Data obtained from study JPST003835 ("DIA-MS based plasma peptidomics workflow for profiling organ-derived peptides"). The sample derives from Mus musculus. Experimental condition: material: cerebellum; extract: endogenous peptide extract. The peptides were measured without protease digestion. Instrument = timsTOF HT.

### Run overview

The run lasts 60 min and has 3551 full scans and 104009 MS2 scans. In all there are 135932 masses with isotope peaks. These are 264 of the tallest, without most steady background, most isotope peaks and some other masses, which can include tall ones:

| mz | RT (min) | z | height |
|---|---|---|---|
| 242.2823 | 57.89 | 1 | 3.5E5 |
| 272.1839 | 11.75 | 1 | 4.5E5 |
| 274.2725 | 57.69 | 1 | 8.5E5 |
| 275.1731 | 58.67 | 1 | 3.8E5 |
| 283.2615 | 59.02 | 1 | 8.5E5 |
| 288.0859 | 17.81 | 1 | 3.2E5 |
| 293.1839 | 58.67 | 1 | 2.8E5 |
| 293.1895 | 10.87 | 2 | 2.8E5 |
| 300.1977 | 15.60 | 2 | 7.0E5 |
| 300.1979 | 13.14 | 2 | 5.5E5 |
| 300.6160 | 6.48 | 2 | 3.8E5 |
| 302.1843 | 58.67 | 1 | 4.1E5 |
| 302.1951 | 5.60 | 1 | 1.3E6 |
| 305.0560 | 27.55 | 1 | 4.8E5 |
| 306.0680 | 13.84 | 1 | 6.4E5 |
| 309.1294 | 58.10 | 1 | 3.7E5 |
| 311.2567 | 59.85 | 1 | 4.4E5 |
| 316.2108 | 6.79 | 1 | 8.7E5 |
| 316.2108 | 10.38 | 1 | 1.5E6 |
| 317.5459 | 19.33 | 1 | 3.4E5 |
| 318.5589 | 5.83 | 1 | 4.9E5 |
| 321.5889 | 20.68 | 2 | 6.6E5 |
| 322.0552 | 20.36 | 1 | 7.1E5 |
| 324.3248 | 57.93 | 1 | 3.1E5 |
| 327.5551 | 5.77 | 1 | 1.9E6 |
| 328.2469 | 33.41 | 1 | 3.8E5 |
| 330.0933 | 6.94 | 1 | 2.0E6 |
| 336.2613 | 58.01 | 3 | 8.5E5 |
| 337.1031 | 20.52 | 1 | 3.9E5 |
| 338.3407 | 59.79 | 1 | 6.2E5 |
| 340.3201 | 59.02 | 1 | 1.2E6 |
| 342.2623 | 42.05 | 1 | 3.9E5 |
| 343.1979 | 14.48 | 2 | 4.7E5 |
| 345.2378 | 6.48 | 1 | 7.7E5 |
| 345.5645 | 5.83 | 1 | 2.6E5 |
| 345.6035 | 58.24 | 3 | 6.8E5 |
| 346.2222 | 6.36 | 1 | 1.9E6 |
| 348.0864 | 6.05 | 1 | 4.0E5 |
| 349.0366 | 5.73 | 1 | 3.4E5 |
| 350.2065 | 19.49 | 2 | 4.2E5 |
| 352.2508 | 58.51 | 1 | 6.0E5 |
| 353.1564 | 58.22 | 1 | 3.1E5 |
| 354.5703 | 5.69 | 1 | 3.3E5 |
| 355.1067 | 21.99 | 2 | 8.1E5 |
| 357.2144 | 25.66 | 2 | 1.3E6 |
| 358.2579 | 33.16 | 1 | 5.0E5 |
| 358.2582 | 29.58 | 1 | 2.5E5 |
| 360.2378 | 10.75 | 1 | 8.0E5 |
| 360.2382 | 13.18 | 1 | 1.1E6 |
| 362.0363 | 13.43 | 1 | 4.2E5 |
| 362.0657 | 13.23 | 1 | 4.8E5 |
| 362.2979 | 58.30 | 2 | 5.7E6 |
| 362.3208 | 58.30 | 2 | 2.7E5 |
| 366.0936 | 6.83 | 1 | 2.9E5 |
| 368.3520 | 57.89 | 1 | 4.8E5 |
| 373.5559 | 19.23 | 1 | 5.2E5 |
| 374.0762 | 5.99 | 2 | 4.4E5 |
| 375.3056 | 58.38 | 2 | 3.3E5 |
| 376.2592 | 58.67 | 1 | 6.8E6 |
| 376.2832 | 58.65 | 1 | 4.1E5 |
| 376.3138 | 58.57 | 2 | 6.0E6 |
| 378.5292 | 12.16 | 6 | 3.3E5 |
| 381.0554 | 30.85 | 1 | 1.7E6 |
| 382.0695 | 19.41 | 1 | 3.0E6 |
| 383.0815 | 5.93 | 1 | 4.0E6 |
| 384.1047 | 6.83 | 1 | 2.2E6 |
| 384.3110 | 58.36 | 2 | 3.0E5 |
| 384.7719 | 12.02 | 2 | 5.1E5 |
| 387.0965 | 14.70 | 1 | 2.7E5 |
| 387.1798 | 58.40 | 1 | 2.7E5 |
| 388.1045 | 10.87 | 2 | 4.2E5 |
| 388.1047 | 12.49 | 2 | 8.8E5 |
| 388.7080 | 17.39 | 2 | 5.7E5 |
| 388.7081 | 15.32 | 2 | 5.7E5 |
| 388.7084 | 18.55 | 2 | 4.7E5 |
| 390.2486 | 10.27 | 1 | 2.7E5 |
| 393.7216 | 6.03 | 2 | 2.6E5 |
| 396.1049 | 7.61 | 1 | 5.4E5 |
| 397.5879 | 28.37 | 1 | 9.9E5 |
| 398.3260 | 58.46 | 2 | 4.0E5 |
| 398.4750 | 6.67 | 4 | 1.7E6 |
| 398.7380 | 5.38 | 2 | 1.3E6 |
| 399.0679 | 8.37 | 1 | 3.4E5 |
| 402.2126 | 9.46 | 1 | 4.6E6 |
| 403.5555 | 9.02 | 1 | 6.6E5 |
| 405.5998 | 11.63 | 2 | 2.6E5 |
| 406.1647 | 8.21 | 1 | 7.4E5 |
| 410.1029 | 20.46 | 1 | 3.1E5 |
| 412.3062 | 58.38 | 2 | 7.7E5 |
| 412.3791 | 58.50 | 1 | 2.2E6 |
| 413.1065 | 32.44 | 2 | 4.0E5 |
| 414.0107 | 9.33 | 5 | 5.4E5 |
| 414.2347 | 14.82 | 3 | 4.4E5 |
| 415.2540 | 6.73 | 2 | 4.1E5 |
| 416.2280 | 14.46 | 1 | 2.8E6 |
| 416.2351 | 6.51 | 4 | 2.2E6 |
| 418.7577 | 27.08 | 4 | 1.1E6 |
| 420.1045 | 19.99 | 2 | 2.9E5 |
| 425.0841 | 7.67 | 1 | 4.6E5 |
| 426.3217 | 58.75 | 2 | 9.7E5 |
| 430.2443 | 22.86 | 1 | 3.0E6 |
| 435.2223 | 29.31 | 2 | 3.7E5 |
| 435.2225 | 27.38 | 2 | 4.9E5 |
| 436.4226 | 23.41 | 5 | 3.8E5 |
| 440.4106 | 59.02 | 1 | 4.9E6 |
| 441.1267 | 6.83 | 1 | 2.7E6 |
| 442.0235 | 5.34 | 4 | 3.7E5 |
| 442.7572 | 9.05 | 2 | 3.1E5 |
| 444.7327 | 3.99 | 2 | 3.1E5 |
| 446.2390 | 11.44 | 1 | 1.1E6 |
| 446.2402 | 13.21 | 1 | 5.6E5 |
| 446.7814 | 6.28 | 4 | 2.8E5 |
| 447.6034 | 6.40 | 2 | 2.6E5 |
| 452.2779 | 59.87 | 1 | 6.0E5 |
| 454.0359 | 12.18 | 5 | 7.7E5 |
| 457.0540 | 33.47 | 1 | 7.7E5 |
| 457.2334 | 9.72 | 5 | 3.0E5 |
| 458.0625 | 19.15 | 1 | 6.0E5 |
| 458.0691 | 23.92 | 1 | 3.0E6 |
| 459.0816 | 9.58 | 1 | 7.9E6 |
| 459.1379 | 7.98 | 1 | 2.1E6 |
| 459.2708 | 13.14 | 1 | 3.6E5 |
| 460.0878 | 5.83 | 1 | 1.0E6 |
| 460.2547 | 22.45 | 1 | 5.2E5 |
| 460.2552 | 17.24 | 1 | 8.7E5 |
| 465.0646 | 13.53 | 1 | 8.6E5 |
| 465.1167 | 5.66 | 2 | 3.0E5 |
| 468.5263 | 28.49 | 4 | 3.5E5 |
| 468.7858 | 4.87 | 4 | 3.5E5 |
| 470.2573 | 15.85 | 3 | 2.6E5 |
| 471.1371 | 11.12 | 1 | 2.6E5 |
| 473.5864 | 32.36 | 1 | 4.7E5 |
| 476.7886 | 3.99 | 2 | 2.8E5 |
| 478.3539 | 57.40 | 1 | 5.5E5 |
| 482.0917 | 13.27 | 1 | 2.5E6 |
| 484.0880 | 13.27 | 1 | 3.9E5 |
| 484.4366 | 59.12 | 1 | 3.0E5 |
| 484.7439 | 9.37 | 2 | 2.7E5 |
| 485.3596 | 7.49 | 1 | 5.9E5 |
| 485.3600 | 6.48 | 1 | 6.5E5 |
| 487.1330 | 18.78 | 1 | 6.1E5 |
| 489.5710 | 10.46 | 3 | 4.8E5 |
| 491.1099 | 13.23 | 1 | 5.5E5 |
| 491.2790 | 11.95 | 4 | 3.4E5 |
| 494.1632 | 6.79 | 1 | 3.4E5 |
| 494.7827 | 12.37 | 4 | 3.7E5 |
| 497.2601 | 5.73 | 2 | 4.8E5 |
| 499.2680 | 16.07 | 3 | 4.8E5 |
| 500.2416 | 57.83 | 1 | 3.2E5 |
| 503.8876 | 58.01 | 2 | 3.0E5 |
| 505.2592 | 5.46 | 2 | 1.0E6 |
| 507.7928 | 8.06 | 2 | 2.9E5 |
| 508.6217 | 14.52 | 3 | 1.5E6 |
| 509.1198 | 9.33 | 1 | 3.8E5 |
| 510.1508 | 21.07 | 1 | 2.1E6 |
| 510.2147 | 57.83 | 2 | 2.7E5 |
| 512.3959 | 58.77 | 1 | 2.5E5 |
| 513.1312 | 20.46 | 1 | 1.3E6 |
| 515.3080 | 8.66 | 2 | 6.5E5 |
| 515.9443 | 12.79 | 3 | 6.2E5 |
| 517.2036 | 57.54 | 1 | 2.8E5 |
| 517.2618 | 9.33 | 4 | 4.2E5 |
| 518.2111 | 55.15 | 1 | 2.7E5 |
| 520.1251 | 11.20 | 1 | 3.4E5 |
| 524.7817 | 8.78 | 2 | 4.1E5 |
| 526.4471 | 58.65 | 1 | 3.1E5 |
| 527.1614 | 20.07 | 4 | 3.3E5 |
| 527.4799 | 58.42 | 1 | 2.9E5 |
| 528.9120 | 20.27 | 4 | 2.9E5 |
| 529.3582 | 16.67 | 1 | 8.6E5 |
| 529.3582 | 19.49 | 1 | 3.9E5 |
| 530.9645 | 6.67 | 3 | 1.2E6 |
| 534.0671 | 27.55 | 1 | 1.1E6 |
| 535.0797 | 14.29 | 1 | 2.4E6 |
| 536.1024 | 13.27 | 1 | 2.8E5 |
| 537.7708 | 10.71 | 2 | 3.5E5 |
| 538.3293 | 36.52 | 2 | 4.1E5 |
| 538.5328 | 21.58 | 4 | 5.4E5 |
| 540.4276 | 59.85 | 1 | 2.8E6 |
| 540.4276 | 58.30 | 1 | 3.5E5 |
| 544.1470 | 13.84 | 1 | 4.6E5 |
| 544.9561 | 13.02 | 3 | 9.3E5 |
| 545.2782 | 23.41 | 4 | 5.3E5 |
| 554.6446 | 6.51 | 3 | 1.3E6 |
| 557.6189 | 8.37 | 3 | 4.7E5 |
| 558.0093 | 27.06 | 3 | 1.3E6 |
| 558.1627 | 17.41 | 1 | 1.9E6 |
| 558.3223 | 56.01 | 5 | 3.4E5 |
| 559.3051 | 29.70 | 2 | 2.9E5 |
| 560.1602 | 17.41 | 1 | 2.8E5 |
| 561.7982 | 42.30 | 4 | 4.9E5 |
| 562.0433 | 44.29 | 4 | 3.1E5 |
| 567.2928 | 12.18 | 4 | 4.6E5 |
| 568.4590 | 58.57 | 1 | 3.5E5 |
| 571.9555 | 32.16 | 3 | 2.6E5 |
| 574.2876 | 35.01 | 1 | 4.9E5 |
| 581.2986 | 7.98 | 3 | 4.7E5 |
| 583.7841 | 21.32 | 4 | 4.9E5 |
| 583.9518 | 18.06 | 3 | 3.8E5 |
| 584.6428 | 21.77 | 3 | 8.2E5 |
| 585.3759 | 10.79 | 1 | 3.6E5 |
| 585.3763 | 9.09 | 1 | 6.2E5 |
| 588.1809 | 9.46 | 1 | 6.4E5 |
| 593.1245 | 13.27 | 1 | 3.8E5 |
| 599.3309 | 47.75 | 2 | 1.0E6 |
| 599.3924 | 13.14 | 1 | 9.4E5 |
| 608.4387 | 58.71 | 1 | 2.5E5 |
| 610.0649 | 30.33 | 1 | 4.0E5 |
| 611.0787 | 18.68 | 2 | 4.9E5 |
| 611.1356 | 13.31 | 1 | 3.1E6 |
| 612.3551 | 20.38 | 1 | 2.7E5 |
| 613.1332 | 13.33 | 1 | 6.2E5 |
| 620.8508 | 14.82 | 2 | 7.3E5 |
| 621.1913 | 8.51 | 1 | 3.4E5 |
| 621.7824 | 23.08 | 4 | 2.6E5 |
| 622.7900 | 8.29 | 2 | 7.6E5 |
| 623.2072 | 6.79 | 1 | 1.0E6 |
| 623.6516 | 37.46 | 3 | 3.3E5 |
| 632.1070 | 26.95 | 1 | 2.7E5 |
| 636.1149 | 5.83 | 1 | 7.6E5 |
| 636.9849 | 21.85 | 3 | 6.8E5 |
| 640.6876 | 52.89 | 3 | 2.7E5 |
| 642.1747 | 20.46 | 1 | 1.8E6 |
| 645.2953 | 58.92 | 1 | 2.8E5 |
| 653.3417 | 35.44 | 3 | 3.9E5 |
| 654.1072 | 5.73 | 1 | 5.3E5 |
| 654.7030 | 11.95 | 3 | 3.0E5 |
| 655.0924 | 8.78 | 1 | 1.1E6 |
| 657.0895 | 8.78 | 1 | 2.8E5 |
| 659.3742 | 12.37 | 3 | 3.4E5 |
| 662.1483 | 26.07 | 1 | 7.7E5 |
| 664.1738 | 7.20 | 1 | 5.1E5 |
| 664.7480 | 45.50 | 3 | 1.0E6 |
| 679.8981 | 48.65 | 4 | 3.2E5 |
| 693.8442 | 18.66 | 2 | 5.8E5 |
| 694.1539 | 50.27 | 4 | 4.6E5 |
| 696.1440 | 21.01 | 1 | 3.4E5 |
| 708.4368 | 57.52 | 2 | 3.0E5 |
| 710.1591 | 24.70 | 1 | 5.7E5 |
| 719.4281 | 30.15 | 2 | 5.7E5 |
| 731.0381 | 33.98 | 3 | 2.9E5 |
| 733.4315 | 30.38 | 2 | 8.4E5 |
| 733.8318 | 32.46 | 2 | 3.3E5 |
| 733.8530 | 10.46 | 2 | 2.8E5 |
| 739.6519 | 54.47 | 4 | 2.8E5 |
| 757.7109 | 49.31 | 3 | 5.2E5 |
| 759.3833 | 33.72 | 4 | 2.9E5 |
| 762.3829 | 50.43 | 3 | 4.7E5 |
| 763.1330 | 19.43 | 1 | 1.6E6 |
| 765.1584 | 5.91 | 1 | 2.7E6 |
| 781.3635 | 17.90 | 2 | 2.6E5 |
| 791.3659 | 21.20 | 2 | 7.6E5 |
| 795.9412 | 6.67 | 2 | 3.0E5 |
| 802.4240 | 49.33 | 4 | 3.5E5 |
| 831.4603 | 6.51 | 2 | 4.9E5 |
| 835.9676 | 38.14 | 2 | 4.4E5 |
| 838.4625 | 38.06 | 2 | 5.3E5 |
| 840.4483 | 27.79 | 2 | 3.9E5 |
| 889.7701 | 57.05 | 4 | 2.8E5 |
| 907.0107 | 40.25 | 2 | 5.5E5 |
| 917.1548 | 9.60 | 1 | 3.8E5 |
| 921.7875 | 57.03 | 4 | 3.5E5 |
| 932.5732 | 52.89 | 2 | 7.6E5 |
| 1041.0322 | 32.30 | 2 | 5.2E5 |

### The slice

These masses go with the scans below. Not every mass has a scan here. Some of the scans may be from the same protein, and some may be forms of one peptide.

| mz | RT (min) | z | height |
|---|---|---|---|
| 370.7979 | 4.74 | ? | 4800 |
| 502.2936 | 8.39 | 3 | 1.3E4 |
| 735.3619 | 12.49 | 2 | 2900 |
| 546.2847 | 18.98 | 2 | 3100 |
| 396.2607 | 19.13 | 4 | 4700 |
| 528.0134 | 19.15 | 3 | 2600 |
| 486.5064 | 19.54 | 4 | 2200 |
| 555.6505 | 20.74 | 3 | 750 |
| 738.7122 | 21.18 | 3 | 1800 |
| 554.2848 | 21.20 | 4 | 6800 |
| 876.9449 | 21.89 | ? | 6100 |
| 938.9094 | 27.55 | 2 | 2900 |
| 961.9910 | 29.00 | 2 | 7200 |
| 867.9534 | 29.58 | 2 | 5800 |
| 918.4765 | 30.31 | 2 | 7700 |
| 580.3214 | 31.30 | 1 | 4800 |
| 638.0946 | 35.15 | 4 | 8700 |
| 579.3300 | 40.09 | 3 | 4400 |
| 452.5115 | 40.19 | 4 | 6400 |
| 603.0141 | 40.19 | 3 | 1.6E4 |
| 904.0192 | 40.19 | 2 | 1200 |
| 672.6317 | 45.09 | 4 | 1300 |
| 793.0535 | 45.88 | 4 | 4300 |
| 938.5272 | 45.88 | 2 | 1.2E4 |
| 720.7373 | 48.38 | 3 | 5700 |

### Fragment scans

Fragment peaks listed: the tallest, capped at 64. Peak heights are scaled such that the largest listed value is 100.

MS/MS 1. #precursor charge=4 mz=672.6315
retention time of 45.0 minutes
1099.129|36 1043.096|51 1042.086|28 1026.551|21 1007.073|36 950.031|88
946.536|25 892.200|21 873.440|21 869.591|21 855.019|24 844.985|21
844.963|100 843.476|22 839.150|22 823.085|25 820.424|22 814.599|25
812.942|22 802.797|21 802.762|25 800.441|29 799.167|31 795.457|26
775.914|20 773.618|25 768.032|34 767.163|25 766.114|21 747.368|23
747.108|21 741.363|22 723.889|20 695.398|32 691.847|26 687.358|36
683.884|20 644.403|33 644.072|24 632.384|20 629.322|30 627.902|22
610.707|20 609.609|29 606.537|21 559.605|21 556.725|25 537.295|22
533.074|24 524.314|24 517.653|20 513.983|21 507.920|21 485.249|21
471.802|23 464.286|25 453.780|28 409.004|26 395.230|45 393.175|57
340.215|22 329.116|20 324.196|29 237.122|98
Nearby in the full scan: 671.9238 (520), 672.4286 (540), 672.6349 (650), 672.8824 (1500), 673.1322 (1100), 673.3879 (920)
Assigned peaks: 687.36 (y(5)), 800.44 (y(6)), 844.96 (y(13)^2), 950.03 (y(15)^2), 1042.09 (y(17)^2), 393.18 (b(3)), 723.89 (y(11)-NH3^2), 1043.10 (b(18)-NH3^2), 237.12 (a(2))
Candidate: TYQVLALPIPKKMKEFLTYRTF (confidence 90%)
From: WD repeat and SOCS box-containing protein 2 (Wsb2, O54929)

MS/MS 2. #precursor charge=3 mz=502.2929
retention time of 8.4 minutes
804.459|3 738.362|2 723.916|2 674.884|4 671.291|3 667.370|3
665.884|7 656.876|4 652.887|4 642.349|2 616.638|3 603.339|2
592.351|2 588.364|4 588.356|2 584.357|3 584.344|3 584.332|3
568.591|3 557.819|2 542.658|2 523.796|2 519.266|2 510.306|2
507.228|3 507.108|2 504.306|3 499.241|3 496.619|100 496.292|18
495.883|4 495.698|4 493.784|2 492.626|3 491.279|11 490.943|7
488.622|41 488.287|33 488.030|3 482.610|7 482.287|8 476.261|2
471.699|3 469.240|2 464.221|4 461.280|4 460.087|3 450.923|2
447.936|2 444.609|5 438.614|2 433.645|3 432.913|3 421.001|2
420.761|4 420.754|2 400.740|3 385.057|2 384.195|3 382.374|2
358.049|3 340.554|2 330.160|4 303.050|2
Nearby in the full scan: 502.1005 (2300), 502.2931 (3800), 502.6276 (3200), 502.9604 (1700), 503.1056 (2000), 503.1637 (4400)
Assigned peaks: 510.31 (y(8)^2), 588.36 (y(9)^2), 444.61 (y(10)^3), 330.16 (b(2)), 420.75 (b(6)^2), 592.35 (b(9)^2), 665.88 (b(10)^2), 804.46 (y(6)-NH3), 469.24 (b(3)-NH3), 667.37 (b(5)-NH3), 656.88 (b(10)-H2O^2), 496.29 (precursor-H2O^3), 496.62 (precursor-NH3^3)
Candidate: (+42.01)-MRRVVRQSKFR (confidence 50%)
From: Coronin-1C (Coro1c, Q9WUM4), if the peptide is right

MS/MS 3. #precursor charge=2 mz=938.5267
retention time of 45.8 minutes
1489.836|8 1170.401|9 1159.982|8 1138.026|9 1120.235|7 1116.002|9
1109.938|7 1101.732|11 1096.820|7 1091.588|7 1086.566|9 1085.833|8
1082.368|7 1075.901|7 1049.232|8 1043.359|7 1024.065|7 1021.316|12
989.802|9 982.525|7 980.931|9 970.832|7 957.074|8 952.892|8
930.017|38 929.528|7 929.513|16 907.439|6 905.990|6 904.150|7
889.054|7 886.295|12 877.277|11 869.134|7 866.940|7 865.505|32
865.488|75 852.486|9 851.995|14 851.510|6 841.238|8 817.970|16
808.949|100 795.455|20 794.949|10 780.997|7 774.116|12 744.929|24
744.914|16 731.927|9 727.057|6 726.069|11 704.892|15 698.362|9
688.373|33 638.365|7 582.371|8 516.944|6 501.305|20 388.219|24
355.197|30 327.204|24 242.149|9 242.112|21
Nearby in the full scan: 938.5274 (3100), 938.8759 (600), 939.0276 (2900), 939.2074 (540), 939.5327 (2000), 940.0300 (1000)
Assigned peaks: 388.22 (y(3)), 501.31 (y(4)), 638.37 (y(5)), 704.89 (y(11)^2), 817.97 (y(13)^2), 242.11 (b(2)), 355.20 (b(3)), 688.37 (b(11)^2), 744.91 (b(12)^2), 808.95 (b(13)^2), 865.49 (b(14)^2), 242.15 (y(2)-H2O), 327.20 (a(3)), 929.53 (precursor-H2O^2), 930.02 (precursor-NH3^2)
Candidate: (+42.01)-AQILPIRFQEHLQLQ (confidence 99%)
From: Clathrin heavy chain 1 (Cltc, Q68FD5)

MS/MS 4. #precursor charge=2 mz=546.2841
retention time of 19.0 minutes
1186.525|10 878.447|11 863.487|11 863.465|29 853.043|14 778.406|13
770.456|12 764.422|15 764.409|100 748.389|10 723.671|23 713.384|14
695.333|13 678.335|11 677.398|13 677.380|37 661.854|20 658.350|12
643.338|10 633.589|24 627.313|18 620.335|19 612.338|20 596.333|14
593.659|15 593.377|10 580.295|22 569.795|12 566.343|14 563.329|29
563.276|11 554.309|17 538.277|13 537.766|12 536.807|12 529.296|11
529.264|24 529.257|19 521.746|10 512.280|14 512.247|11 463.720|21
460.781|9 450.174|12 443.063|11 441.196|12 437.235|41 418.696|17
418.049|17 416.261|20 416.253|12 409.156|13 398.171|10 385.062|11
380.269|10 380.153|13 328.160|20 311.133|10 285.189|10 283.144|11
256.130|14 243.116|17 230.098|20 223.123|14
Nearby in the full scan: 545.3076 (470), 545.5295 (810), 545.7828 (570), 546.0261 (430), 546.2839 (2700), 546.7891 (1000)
Assigned peaks: 416.26 (y(4)), 563.33 (y(5)), 677.38 (y(6)), 764.41 (y(7)), 863.47 (y(8)), 328.16 (b(3)), 311.13 (b(3)-NH3), 398.17 (b(4)-NH3), 537.77 (precursor-NH3^2)
Candidate: NNVSNFGRLA (confidence 99%)
From: Clathrin heavy chain 1 (Cltc, Q68FD5)

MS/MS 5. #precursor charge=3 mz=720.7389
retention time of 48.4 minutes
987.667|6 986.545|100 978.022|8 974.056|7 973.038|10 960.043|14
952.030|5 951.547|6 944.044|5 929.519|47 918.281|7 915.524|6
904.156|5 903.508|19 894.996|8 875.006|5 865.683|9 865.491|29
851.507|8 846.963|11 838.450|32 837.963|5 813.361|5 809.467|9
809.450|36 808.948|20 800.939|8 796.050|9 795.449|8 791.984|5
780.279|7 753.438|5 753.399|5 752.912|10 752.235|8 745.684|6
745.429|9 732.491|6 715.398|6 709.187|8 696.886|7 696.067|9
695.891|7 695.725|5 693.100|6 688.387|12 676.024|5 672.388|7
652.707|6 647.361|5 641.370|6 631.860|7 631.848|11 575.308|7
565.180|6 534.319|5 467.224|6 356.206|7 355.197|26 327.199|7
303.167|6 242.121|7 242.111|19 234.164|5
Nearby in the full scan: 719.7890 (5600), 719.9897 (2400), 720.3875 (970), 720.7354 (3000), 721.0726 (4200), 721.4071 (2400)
Compared with scan 3, the neutral mass is about 284.16 Da heavier. Recurring here: that scan's b(2), b(3), b(13)^2 and b(14)^2. Moved by the same mass, divided by the ion's charge: that scan's y(11)^2 to 846.96 (y(14)^2 here), y(13)^2 to 960.04 (y(16)^2 here).
Assigned peaks: 303.17 (y(3)), 846.96 (y(14)^2), 903.51 (y(15)^2), 960.04 (y(16)^2), 242.11 (b(2)), 355.20 (b(3)), 808.95 (b(13)^2), 865.49 (b(14)^2), 929.52 (b(15)^2), 986.55 (b(16)^2), 837.96 (y(14)-H2O^2), 838.45 (y(14)-NH3^2), 895.00 (y(15)-NH3^2), 978.02 (b(16)-NH3^2), 327.20 (a(3)), 809.45 (b(13)^2 13C)
Candidate: (+42.01)-AQILPIRFQEHLQLQNLG (confidence 90%)
From: Clathrin heavy chain 1 (Cltc, Q68FD5)

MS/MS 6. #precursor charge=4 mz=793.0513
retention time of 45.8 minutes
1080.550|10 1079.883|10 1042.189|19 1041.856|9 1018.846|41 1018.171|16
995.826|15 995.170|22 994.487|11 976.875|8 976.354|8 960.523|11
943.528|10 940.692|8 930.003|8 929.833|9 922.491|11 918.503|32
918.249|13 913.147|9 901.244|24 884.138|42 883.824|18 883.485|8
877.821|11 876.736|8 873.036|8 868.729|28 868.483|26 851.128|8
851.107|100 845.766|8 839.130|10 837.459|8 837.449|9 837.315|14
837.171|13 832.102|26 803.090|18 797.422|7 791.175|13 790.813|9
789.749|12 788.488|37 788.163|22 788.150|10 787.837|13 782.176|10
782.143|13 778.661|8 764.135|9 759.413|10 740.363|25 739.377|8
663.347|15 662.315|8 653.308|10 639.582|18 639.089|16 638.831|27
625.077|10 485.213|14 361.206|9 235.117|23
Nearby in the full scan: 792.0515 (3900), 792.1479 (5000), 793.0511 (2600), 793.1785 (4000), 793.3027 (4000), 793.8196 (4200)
Assigned peaks: no assignments
Candidate: unknown

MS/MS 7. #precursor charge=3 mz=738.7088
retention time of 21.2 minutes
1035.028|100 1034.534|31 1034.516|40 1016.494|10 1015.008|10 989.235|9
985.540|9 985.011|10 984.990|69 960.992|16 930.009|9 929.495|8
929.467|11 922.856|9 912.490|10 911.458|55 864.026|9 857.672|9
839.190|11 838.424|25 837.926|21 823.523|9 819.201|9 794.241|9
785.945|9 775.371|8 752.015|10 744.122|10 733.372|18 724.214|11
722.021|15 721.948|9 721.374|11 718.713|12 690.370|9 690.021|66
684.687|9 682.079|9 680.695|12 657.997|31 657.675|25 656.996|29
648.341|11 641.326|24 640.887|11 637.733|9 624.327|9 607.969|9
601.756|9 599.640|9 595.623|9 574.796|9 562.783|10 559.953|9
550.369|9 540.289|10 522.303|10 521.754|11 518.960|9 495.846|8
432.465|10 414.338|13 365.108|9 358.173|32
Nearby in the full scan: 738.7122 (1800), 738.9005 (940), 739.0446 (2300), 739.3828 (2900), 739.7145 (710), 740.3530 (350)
Assigned peaks: 540.29 (y(4)), 658.00 (y(17)^3), 1015.01 (y(18)^2), 358.17 (b(4)), 837.93 (b(16)^2), 911.46 (b(17)^2), 984.99 (b(18)^2), 1034.53 (b(19)^2), 838.42 (b(16)^2 13C)
Candidate: GKGDPNKPRGKMSSYAFFVQ (confidence 90%)
From: High mobility group protein B2 (Hmgb2, P30681)

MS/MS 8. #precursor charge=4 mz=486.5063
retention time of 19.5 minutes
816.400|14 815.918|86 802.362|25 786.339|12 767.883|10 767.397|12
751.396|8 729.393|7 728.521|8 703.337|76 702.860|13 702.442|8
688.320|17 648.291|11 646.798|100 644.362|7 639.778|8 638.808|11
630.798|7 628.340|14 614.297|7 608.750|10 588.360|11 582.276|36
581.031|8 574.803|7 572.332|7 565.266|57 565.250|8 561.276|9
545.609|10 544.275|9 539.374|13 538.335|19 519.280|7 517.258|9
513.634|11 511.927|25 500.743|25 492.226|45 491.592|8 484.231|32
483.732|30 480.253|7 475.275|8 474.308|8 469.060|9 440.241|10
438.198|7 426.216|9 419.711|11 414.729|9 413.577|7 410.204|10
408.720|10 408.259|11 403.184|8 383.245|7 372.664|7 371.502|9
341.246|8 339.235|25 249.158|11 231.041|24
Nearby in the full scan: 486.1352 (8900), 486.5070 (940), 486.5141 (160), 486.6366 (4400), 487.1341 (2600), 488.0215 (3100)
Assigned peaks: 492.23 (y(4)), 410.20 (y(7)^2), 483.73 (y(8)^2), 565.27 (y(9)^2), 646.80 (y(10)^2), 703.34 (y(11)^2), 767.40 (y(12)^2), 511.93 (y(12)^3), 815.92 (y(13)^2), 544.28 (y(13)^3), 538.34 (b(5)), 688.32 (y(6)-NH3), 802.36 (y(7)-NH3), 484.23 (y(8)^2 13C)
Candidate: (+42.01)-AAKPKLYYFNGRGRME (confidence 99%)
From: Glutathione S-transferase A4 (Gsta4, P24472)

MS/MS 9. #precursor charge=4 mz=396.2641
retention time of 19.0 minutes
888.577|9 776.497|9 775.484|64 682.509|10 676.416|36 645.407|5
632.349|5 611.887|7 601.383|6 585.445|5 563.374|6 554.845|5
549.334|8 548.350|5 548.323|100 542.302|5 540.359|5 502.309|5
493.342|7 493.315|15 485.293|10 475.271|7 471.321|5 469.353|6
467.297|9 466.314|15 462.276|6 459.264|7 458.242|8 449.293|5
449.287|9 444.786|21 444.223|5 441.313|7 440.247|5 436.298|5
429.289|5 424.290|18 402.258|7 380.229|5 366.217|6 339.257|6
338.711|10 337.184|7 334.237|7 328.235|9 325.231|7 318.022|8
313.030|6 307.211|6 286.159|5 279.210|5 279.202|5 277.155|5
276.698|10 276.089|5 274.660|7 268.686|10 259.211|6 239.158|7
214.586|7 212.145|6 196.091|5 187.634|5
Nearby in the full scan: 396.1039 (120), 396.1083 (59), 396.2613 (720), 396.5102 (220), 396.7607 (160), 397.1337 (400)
Assigned peaks: 548.32 (y(4)), 274.66 (y(4)^2), 676.42 (y(5)), 338.71 (y(5)^2), 775.48 (y(6)), 888.58 (y(7)), 444.79 (y(7)^2), 493.32 (y(8)^2), 466.31 (b(4)-H2O), 467.30 (b(4)-NH3), 277.16 (int(YL))
Candidate: KVKQLPLVKPYLR (confidence 90%)
From: Clathrin heavy chain 1 (Cltc, Q68FD5)

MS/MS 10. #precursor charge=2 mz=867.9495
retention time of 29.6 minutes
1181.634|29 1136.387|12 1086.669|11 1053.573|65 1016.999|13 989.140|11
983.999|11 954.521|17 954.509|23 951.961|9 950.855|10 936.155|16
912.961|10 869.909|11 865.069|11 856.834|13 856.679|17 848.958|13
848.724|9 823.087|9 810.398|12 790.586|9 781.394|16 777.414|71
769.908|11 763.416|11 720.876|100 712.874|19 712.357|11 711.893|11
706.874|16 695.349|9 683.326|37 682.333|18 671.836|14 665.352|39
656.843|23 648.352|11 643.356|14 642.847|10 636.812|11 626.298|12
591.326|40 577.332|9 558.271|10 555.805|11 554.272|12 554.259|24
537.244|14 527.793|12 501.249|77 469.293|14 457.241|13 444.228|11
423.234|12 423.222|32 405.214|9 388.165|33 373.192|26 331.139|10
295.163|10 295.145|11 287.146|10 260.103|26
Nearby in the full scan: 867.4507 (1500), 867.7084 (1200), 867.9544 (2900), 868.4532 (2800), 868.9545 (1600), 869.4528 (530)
Assigned peaks: 295.16 (y(2)), 423.22 (y(3)), 554.26 (y(4)), 682.33 (y(6)), 781.39 (y(7)), 457.24 (b(5)), 954.51 (b(9)), 1053.57 (b(10)), 555.81 (b(11)^2), 1181.63 (b(12)), 591.33 (b(12)^2), 656.84 (b(13)^2), 720.88 (b(14)^2), 777.41 (b(15)^2), 405.21 (y(3)-H2O), 537.24 (y(4)-NH3), 695.35 (y(12)-NH3^2), 712.36 (b(14)-NH3^2), 373.19 (int(MQL)), 388.17 (int(GAMQ)), 444.23 (int(AMQL))
Candidate: GISAQQNRVVGAMQLY (confidence 95%)
From: Clathrin heavy chain 1 (Cltc, Q68FD5)

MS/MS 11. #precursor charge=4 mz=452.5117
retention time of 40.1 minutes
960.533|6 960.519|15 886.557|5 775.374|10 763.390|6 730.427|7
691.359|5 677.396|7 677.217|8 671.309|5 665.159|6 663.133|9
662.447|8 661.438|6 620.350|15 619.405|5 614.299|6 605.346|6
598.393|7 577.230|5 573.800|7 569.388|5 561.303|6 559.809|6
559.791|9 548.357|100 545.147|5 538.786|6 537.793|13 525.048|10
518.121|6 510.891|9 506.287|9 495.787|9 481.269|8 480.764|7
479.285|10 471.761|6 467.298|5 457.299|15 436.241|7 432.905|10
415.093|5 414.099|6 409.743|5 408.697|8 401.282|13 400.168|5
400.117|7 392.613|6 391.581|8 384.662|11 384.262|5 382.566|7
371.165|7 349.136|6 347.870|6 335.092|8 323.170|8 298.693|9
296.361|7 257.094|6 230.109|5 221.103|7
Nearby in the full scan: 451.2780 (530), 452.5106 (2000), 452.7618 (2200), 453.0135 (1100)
Assigned peaks: 401.28 (y(3)), 548.36 (y(4)), 661.44 (y(5)), 960.52 (b(9)), 480.76 (b(9)^2), 573.80 (b(10)^2), 384.26 (y(3)-NH3), 467.30 (b(5)-NH3), 730.43 (b(7)-H2O), 471.76 (b(9)-H2O^2), 481.27 (b(9)^2 13C)
Candidate: AKKVGYTPDWIFLLR (confidence 90%)
From: Clathrin heavy chain 1 (Cltc, Q68FD5)

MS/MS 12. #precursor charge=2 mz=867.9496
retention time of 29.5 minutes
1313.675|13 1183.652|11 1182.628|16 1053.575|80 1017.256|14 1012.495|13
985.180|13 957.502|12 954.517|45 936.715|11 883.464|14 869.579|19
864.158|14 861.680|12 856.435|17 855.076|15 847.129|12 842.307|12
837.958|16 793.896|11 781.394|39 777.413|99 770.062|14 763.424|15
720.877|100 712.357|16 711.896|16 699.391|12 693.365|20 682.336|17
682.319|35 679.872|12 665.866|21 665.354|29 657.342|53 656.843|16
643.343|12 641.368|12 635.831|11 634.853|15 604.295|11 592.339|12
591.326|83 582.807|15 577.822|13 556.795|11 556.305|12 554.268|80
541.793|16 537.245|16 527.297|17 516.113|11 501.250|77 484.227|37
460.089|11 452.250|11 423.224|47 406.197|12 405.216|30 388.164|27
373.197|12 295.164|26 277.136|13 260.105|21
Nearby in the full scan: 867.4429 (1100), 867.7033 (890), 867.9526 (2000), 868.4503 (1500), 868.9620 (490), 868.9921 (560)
Same precursor as scan 10 and at about the same time. The peaks in common include scan 10's b(13)^2, b(14)^2, b(15)^2, y(2), y(3), y(4), y(6) and y(7).
Assigned peaks: 295.16 (y(2)), 423.22 (y(3)), 554.27 (y(4)), 682.32 (y(6)), 781.39 (y(7)), 954.52 (b(9)), 1053.58 (b(10)), 527.30 (b(10)^2), 591.33 (b(12)^2), 656.84 (b(13)^2), 720.88 (b(14)^2), 777.41 (b(15)^2), 405.22 (y(3)-H2O), 406.20 (y(3)-NH3), 537.25 (y(4)-NH3), 582.81 (b(12)-NH3^2), 712.36 (b(14)-NH3^2), 260.11 (int(MQ)), 388.16 (int(GAMQ))
Candidate: GISAQQNRVVGAMQLY (confidence 75%) or GISAQQRNVVGAMQLY (confidence 15%)
Two adjacent residues could be the other way round.
From: Clathrin heavy chain 1 (Cltc, Q68FD5), if the peptide is right

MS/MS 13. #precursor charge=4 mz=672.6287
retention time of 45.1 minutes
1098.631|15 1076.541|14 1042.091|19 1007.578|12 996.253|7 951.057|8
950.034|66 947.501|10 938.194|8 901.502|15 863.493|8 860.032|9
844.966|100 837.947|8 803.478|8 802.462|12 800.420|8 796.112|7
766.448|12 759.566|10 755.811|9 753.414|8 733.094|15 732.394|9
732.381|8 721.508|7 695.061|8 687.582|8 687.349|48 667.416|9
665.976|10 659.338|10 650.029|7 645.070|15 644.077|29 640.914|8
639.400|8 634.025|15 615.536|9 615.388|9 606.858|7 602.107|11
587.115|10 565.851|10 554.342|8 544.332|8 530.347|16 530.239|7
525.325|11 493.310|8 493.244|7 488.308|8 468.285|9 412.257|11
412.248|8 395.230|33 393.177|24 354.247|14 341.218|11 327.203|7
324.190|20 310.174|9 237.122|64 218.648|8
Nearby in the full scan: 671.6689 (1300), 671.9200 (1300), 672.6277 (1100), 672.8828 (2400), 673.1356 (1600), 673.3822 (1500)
Same precursor as scan 1 and at about the same time. Recurring here: that scan's b(3), y(5), y(13)^2, y(15)^2 and y(17)^2.
Assigned peaks: 687.35 (y(5)), 800.42 (y(6)), 947.50 (y(7)), 1076.54 (y(8)), 732.39 (y(11)^2), 844.97 (y(13)^2), 901.50 (y(14)^2), 950.03 (y(15)^2), 1042.09 (y(17)^2), 695.06 (y(17)^3), 1098.63 (y(18)^2), 393.18 (b(3)), 659.34 (b(6)-NH3), 237.12 (a(2)), 341.22 (int(QVL)), 354.25 (int(PKK)), 412.26 (int(QVLA))
Candidate: TYQVLALPIPKKMKEFLTYRTF (confidence 99%)
From: WD repeat and SOCS box-containing protein 2 (Wsb2, O54929)

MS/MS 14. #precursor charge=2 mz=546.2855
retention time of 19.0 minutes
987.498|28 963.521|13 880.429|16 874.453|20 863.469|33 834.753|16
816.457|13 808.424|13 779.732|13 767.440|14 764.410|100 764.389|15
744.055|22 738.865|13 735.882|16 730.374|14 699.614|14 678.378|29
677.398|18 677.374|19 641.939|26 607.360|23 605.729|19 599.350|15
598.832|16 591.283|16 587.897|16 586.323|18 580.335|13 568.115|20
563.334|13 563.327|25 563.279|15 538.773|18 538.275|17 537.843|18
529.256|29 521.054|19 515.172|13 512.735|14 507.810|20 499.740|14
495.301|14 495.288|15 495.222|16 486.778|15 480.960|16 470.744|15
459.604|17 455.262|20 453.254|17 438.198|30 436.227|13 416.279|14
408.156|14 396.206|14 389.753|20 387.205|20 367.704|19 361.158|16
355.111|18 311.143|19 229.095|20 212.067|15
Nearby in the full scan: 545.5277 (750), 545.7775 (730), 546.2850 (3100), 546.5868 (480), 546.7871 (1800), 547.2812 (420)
Same precursor as scan 4 and at about the same time. Recurring here: that scan's y(5), y(6), y(7) and y(8).
Assigned peaks: 563.33 (y(5)), 677.37 (y(6)), 764.41 (y(7)), 863.47 (y(8)), 229.10 (b(2)), 212.07 (b(2)-NH3)
Candidate: NNVSNFGRLA (confidence 90%)
From: Clathrin heavy chain 1 (Cltc, Q68FD5)

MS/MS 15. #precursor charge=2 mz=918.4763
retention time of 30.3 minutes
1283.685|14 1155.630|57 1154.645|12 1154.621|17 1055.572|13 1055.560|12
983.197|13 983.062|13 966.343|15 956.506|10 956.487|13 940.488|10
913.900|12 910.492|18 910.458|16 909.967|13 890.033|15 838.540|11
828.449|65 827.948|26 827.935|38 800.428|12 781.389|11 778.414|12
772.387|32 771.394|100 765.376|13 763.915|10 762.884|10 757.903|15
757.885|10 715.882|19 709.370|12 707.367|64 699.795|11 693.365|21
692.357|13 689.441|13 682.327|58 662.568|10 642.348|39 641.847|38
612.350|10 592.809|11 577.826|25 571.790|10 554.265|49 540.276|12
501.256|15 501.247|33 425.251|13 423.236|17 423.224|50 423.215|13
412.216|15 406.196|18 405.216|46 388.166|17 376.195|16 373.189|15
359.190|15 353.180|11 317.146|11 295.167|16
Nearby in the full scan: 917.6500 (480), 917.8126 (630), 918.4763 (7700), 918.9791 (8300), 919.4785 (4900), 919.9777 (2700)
Relative to scan 10, the neutral mass is about 101.05 Da heavier. Shared peaks include that scan's y(2), y(3), y(4), y(6) and y(7). Shifted by that mass, divided by the ion's charge: scan 10's b(9) to 1055.56 (b(10) here), b(10) to 1154.62 (b(11) here), b(12)^2 to 641.85 (b(13)^2 here), b(13)^2 to 707.37 (b(14)^2 here), b(14)^2 to 771.39 (b(15)^2 here).
Assigned peaks: 295.17 (y(2)), 423.22 (y(3)), 554.27 (y(4)), 682.33 (y(6)), 781.39 (y(7)), 359.19 (b(4)), 956.49 (b(9)), 1055.56 (b(10)), 1154.62 (b(11)), 577.83 (b(11)^2), 641.85 (b(13)^2), 707.37 (b(14)^2), 771.39 (b(15)^2), 827.94 (b(16)^2), 405.22 (y(3)-H2O), 406.20 (y(3)-NH3), 412.22 (b(5)-H2O), 540.28 (b(6)-H2O), 762.88 (b(15)-NH3^2), 909.97 (precursor-NH3^2), 373.19 (int(MQL)), 388.17 (int(GAMQ)), 642.35 (b(13)^2 13C)
Candidate: TGISAQQNRVVGAMQLY (confidence 99%)
From: Clathrin heavy chain 1 (Cltc, Q68FD5)

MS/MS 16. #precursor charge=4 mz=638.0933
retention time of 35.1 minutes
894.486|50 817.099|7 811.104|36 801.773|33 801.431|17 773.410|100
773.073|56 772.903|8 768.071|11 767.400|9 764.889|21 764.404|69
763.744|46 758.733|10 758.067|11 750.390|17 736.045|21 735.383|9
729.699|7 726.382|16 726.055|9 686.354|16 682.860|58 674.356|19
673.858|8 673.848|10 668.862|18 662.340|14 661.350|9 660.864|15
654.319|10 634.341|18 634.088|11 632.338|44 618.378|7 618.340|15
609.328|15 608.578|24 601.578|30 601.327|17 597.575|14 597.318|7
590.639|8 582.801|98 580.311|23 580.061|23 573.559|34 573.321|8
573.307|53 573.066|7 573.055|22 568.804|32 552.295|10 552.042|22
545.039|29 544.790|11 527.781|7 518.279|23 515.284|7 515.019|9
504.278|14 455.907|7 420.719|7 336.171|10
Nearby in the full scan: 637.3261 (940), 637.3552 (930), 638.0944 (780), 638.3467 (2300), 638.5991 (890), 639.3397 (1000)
Assigned peaks: 894.49 (y(7)), 336.17 (b(5)^2), 518.28 (b(9)^2), 582.80 (b(10)^2), 632.34 (b(11)^2), 682.86 (b(12)^2), 590.64 (b(15)^3), 686.35 (b(17)^3), 735.38 (b(18)^3), 773.07 (b(19)^3), 654.32 (b(5)-NH3), 750.39 (b(6)-H2O), 673.86 (b(12)-H2O^2), 773.41 (b(19)^3 13C)
Candidate: (+42.01)-ARMNRPAPVEVTYKNMRFLIT (confidence 99%)
From: Protein tyrosine phosphatase type IVA 1 (Ptp4a1, Q63739)

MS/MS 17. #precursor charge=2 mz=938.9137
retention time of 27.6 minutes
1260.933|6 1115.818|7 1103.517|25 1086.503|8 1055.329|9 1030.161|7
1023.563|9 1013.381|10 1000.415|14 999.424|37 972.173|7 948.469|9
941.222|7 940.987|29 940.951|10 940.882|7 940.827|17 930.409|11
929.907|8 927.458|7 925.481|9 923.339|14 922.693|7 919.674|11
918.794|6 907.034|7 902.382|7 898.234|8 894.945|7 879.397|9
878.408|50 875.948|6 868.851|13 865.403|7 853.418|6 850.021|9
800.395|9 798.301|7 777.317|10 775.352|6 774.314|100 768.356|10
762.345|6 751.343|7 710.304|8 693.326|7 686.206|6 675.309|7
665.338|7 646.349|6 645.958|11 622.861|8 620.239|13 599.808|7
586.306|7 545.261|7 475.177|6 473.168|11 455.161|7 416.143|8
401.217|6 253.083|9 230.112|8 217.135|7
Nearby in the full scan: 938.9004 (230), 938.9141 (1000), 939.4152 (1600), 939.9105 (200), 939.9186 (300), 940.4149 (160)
Assigned peaks: 253.08 (y(2)), 416.14 (y(3)), 473.17 (y(4)), 620.24 (y(5)), 774.31 (y(7)), 902.38 (y(8)), 999.42 (y(9)), 693.33 (b(6)), 878.41 (b(8)), 1103.52 (b(10)), 455.16 (y(4)-H2O), 675.31 (b(6)-H2O), 1086.50 (b(10)-NH3), 929.91 (precursor-H2O^2), 930.41 (precursor-NH3^2)
Candidate: YTAPPYGQPQPGFGYSM(+15.99) (confidence 99%)
From: Clathrin heavy chain 1 (Cltc, Q68FD5)

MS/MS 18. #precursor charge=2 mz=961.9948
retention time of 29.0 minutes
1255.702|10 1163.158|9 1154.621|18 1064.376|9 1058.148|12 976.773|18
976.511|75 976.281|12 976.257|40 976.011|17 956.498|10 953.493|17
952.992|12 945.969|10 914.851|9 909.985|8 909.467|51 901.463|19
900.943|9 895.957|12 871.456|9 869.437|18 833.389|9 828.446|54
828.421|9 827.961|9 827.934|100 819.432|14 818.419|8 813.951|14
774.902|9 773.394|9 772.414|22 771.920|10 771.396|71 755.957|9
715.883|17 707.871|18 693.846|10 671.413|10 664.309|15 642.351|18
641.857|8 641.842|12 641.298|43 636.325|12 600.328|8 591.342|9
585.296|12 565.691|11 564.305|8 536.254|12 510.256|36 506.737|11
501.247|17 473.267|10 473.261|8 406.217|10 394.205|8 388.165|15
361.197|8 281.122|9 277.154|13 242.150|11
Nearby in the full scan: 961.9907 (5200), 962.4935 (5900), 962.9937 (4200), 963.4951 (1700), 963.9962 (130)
Compared with scan 15, this peptide measures about 87.04 Da heavier. The peaks in common include scan 15's b(9), b(11), b(13)^2, b(15)^2 and b(16)^2. Moved by the same mass: scan 15's y(3) to 510.26 (y(4) here), y(4) to 641.30 (y(5) here).
Assigned peaks: 510.26 (y(4)), 641.30 (y(5)), 956.50 (b(9)), 1154.62 (b(11)), 641.84 (b(13)^2), 771.40 (b(15)^2), 827.93 (b(16)^2), 909.47 (b(17)^2), 819.43 (b(16)-NH3^2), 900.94 (b(17)-NH3^2), 952.99 (precursor-H2O^2), 953.49 (precursor-NH3^2), 388.17 (int(GAMQ)), 536.25 (int(MQLY))
Candidate: TGISAQQNRVVGAMQLYS (confidence 90%)
From: Clathrin heavy chain 1 (Cltc, Q68FD5)

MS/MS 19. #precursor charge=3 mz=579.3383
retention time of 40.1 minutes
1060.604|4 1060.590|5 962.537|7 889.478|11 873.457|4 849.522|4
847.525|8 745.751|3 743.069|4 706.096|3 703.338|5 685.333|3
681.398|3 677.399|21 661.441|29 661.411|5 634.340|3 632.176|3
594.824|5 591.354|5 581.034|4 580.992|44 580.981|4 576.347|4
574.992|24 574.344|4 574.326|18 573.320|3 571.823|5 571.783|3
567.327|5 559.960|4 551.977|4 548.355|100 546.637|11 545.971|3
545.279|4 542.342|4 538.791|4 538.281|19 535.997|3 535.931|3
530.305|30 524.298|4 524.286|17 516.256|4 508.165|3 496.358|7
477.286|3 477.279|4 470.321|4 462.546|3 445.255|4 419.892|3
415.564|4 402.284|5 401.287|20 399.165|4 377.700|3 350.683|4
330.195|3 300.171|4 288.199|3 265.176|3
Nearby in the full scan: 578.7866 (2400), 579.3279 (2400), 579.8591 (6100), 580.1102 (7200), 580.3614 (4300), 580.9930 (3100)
Compared with scan 11, this peptide measures about 71.02 Da lighter. The peaks in common include that scan's y(3), y(4) and y(5). Moved by the same mass, divided by the ion's charge: scan 11's b(9) to 889.48 (b(8) here), b(10)^2 to 538.28 (b(9)^2 here).
Assigned peaks: 288.20 (y(2)), 401.29 (y(3)), 548.36 (y(4)), 661.44 (y(5)), 847.53 (y(6)), 962.54 (y(7)), 530.31 (y(8)^2), 576.35 (b(5)), 677.40 (b(6)), 889.48 (b(8)), 538.28 (b(9)^2), 594.82 (b(10)^2), 571.82 (y(9)-H2O^2), 330.20 (b(6)-H2O^2), 300.17 (int(WI)), 399.17 (int(PDW))
Candidate: KKVGYTPDWIFLLR (confidence 99%)
From: Clathrin heavy chain 1 (Cltc, Q68FD5)

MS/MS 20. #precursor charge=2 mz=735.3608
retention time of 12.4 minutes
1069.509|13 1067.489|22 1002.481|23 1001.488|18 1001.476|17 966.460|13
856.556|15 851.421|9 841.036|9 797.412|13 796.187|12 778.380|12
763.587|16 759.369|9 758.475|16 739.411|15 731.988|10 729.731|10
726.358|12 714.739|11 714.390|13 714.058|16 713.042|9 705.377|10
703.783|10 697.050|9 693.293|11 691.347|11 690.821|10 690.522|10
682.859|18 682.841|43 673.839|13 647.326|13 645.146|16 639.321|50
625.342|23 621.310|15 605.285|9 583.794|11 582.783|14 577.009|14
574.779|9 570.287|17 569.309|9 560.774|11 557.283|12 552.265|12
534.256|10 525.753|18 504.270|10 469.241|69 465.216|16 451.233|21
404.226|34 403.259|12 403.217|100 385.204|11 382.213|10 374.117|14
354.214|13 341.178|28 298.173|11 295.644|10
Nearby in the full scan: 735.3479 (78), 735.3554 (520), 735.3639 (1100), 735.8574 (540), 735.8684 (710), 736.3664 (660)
Assigned peaks: 403.22 (y(4)), 504.27 (y(5)), 1001.48 (y(10)), 341.18 (b(3)), 469.24 (b(4)), 778.38 (b(7)), 966.46 (b(9)), 1067.49 (b(10)), 534.26 (b(10)^2), 582.78 (b(11)^2), 639.32 (b(12)^2), 682.84 (b(13)^2), 385.20 (y(4)-H2O), 451.23 (b(4)-H2O), 673.84 (b(13)-H2O^2), 726.36 (precursor-H2O^2), 354.21 (int(KQP))
Candidate: PDKQPPDTSTPLSS (confidence 99%)
From: Distal membrane-arm assembly complex protein 2 (Dmac2, Q9D7K5)

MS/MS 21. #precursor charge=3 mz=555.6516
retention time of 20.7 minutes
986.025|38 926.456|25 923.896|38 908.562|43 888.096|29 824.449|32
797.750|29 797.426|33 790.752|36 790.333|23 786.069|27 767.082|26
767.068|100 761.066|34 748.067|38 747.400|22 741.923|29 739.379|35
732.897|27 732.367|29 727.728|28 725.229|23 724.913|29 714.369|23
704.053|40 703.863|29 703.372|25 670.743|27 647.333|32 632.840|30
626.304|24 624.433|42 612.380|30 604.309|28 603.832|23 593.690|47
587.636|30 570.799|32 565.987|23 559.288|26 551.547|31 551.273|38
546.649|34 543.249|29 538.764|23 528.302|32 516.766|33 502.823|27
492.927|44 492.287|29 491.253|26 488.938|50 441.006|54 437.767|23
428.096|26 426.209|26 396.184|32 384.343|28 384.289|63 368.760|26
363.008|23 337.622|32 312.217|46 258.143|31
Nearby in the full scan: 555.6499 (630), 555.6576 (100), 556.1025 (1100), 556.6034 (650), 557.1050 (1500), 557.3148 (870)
Assigned peaks: 312.22 (y(5)^2), 368.76 (y(6)^2), 908.56 (y(8)), 703.37 (b(13)^2), 626.30 (b(6)-NH3), 739.38 (b(7)-H2O)
Candidate: TVKAENNDGIHIILK (confidence 90%)
From: Upstream-binding protein 1 (Ubp1, Q811S7)

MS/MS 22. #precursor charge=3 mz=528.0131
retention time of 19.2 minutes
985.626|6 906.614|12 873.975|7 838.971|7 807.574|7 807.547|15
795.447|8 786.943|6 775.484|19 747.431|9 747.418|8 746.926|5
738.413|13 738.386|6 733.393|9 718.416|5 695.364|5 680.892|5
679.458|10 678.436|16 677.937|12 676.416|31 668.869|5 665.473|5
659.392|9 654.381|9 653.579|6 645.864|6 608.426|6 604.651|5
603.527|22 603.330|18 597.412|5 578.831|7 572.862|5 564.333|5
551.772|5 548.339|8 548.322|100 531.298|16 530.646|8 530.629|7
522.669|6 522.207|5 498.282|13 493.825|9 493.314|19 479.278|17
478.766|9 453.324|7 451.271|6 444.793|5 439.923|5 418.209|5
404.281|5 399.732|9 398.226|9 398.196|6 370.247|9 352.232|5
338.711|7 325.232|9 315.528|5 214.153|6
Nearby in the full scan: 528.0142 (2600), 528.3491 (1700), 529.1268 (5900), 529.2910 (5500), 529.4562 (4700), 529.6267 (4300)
Same neutral mass as scan 9, at another charge and at about the same time. Shared peaks include scan 9's y(4), y(5), y(5)^2, y(6), y(7)^2 and y(8)^2.
Assigned peaks: 451.27 (y(3)), 548.32 (y(4)), 676.42 (y(5)), 338.71 (y(5)^2), 775.48 (y(6)), 444.79 (y(7)^2), 985.63 (y(8)), 493.31 (y(8)^2), 677.94 (y(11)^2), 597.41 (b(5)), 807.55 (b(7)), 404.28 (b(7)^2), 906.61 (b(8)), 531.30 (y(4)-NH3), 659.39 (y(5)-NH3), 370.25 (int(KQL)), 678.44 (y(11)^2 13C)
Candidate: KVKQLPLVKPYLR (confidence 99%)
From: Clathrin heavy chain 1 (Cltc, Q68FD5)

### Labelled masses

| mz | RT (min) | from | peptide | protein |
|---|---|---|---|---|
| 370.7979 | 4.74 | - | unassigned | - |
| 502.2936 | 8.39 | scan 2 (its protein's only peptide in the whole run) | (+42.01)-MRRVVRQSKFR (uncertain) | Coro1c, if the peptide is right (rests on one peptide) |
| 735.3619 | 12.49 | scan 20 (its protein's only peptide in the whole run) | PDKQPPDTSTPLSS | Dmac2 (rests on one peptide) |
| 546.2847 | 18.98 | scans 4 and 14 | NNVSNFGRLA | Cltc |
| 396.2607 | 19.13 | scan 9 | KVKQLPLVKPYLR | Cltc |
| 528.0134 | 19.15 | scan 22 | KVKQLPLVKPYLR | Cltc |
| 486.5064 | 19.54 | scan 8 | (+42.01)-AAKPKLYYFNGRGRME | Gsta4 |
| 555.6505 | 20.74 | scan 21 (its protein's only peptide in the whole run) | TVKAENNDGIHIILK | Ubp1 (rests on one peptide) |
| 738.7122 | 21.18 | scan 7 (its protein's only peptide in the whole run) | GKGDPNKPRGKMSSYAFFVQ | Hmgb2 (rests on one peptide) |
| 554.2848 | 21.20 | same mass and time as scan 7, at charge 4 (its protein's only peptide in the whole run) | GKGDPNKPRGKMSSYAFFVQ | Hmgb2 (rests on one peptide) |
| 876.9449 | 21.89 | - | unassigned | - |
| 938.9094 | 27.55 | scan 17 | YTAPPYGQPQPGFGYSM(+15.99) | Cltc |
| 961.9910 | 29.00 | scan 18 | TGISAQQNRVVGAMQLYS | Cltc |
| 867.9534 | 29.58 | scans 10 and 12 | GISAQQNRVVGAMQLY | Cltc |
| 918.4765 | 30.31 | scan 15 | TGISAQQNRVVGAMQLY | Cltc |
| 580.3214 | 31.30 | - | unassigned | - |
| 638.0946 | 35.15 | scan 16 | (+42.01)-ARMNRPAPVEVTYKNMRFLIT | Ptp4a1 |
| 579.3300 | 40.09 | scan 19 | KKVGYTPDWIFLLR | Cltc |
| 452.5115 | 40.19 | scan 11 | AKKVGYTPDWIFLLR | Cltc |
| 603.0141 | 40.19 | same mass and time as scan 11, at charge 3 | AKKVGYTPDWIFLLR | Cltc |
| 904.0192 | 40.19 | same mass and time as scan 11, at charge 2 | AKKVGYTPDWIFLLR | Cltc |
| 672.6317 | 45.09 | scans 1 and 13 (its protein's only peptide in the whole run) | TYQVLALPIPKKMKEFLTYRTF | Wsb2 (rests on one peptide) |
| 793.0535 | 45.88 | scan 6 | unassigned | - |
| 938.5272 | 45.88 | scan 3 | (+42.01)-AQILPIRFQEHLQLQ | Cltc |
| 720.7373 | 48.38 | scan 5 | (+42.01)-AQILPIRFQEHLQLQNLG | Cltc |

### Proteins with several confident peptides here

- Scans 3, 4, 5, 9, 10, 11, 14, 15, 17, 18, 19 and 22: 10 peptides of Clathrin heavy chain 1 (Cltc, Q68FD5). These scans cover residues 2-19, 168-185, 505-519, 1219-1228, 1441-1453 and 1659-1675 of its 1675 residues. Scan 12 may belong here too.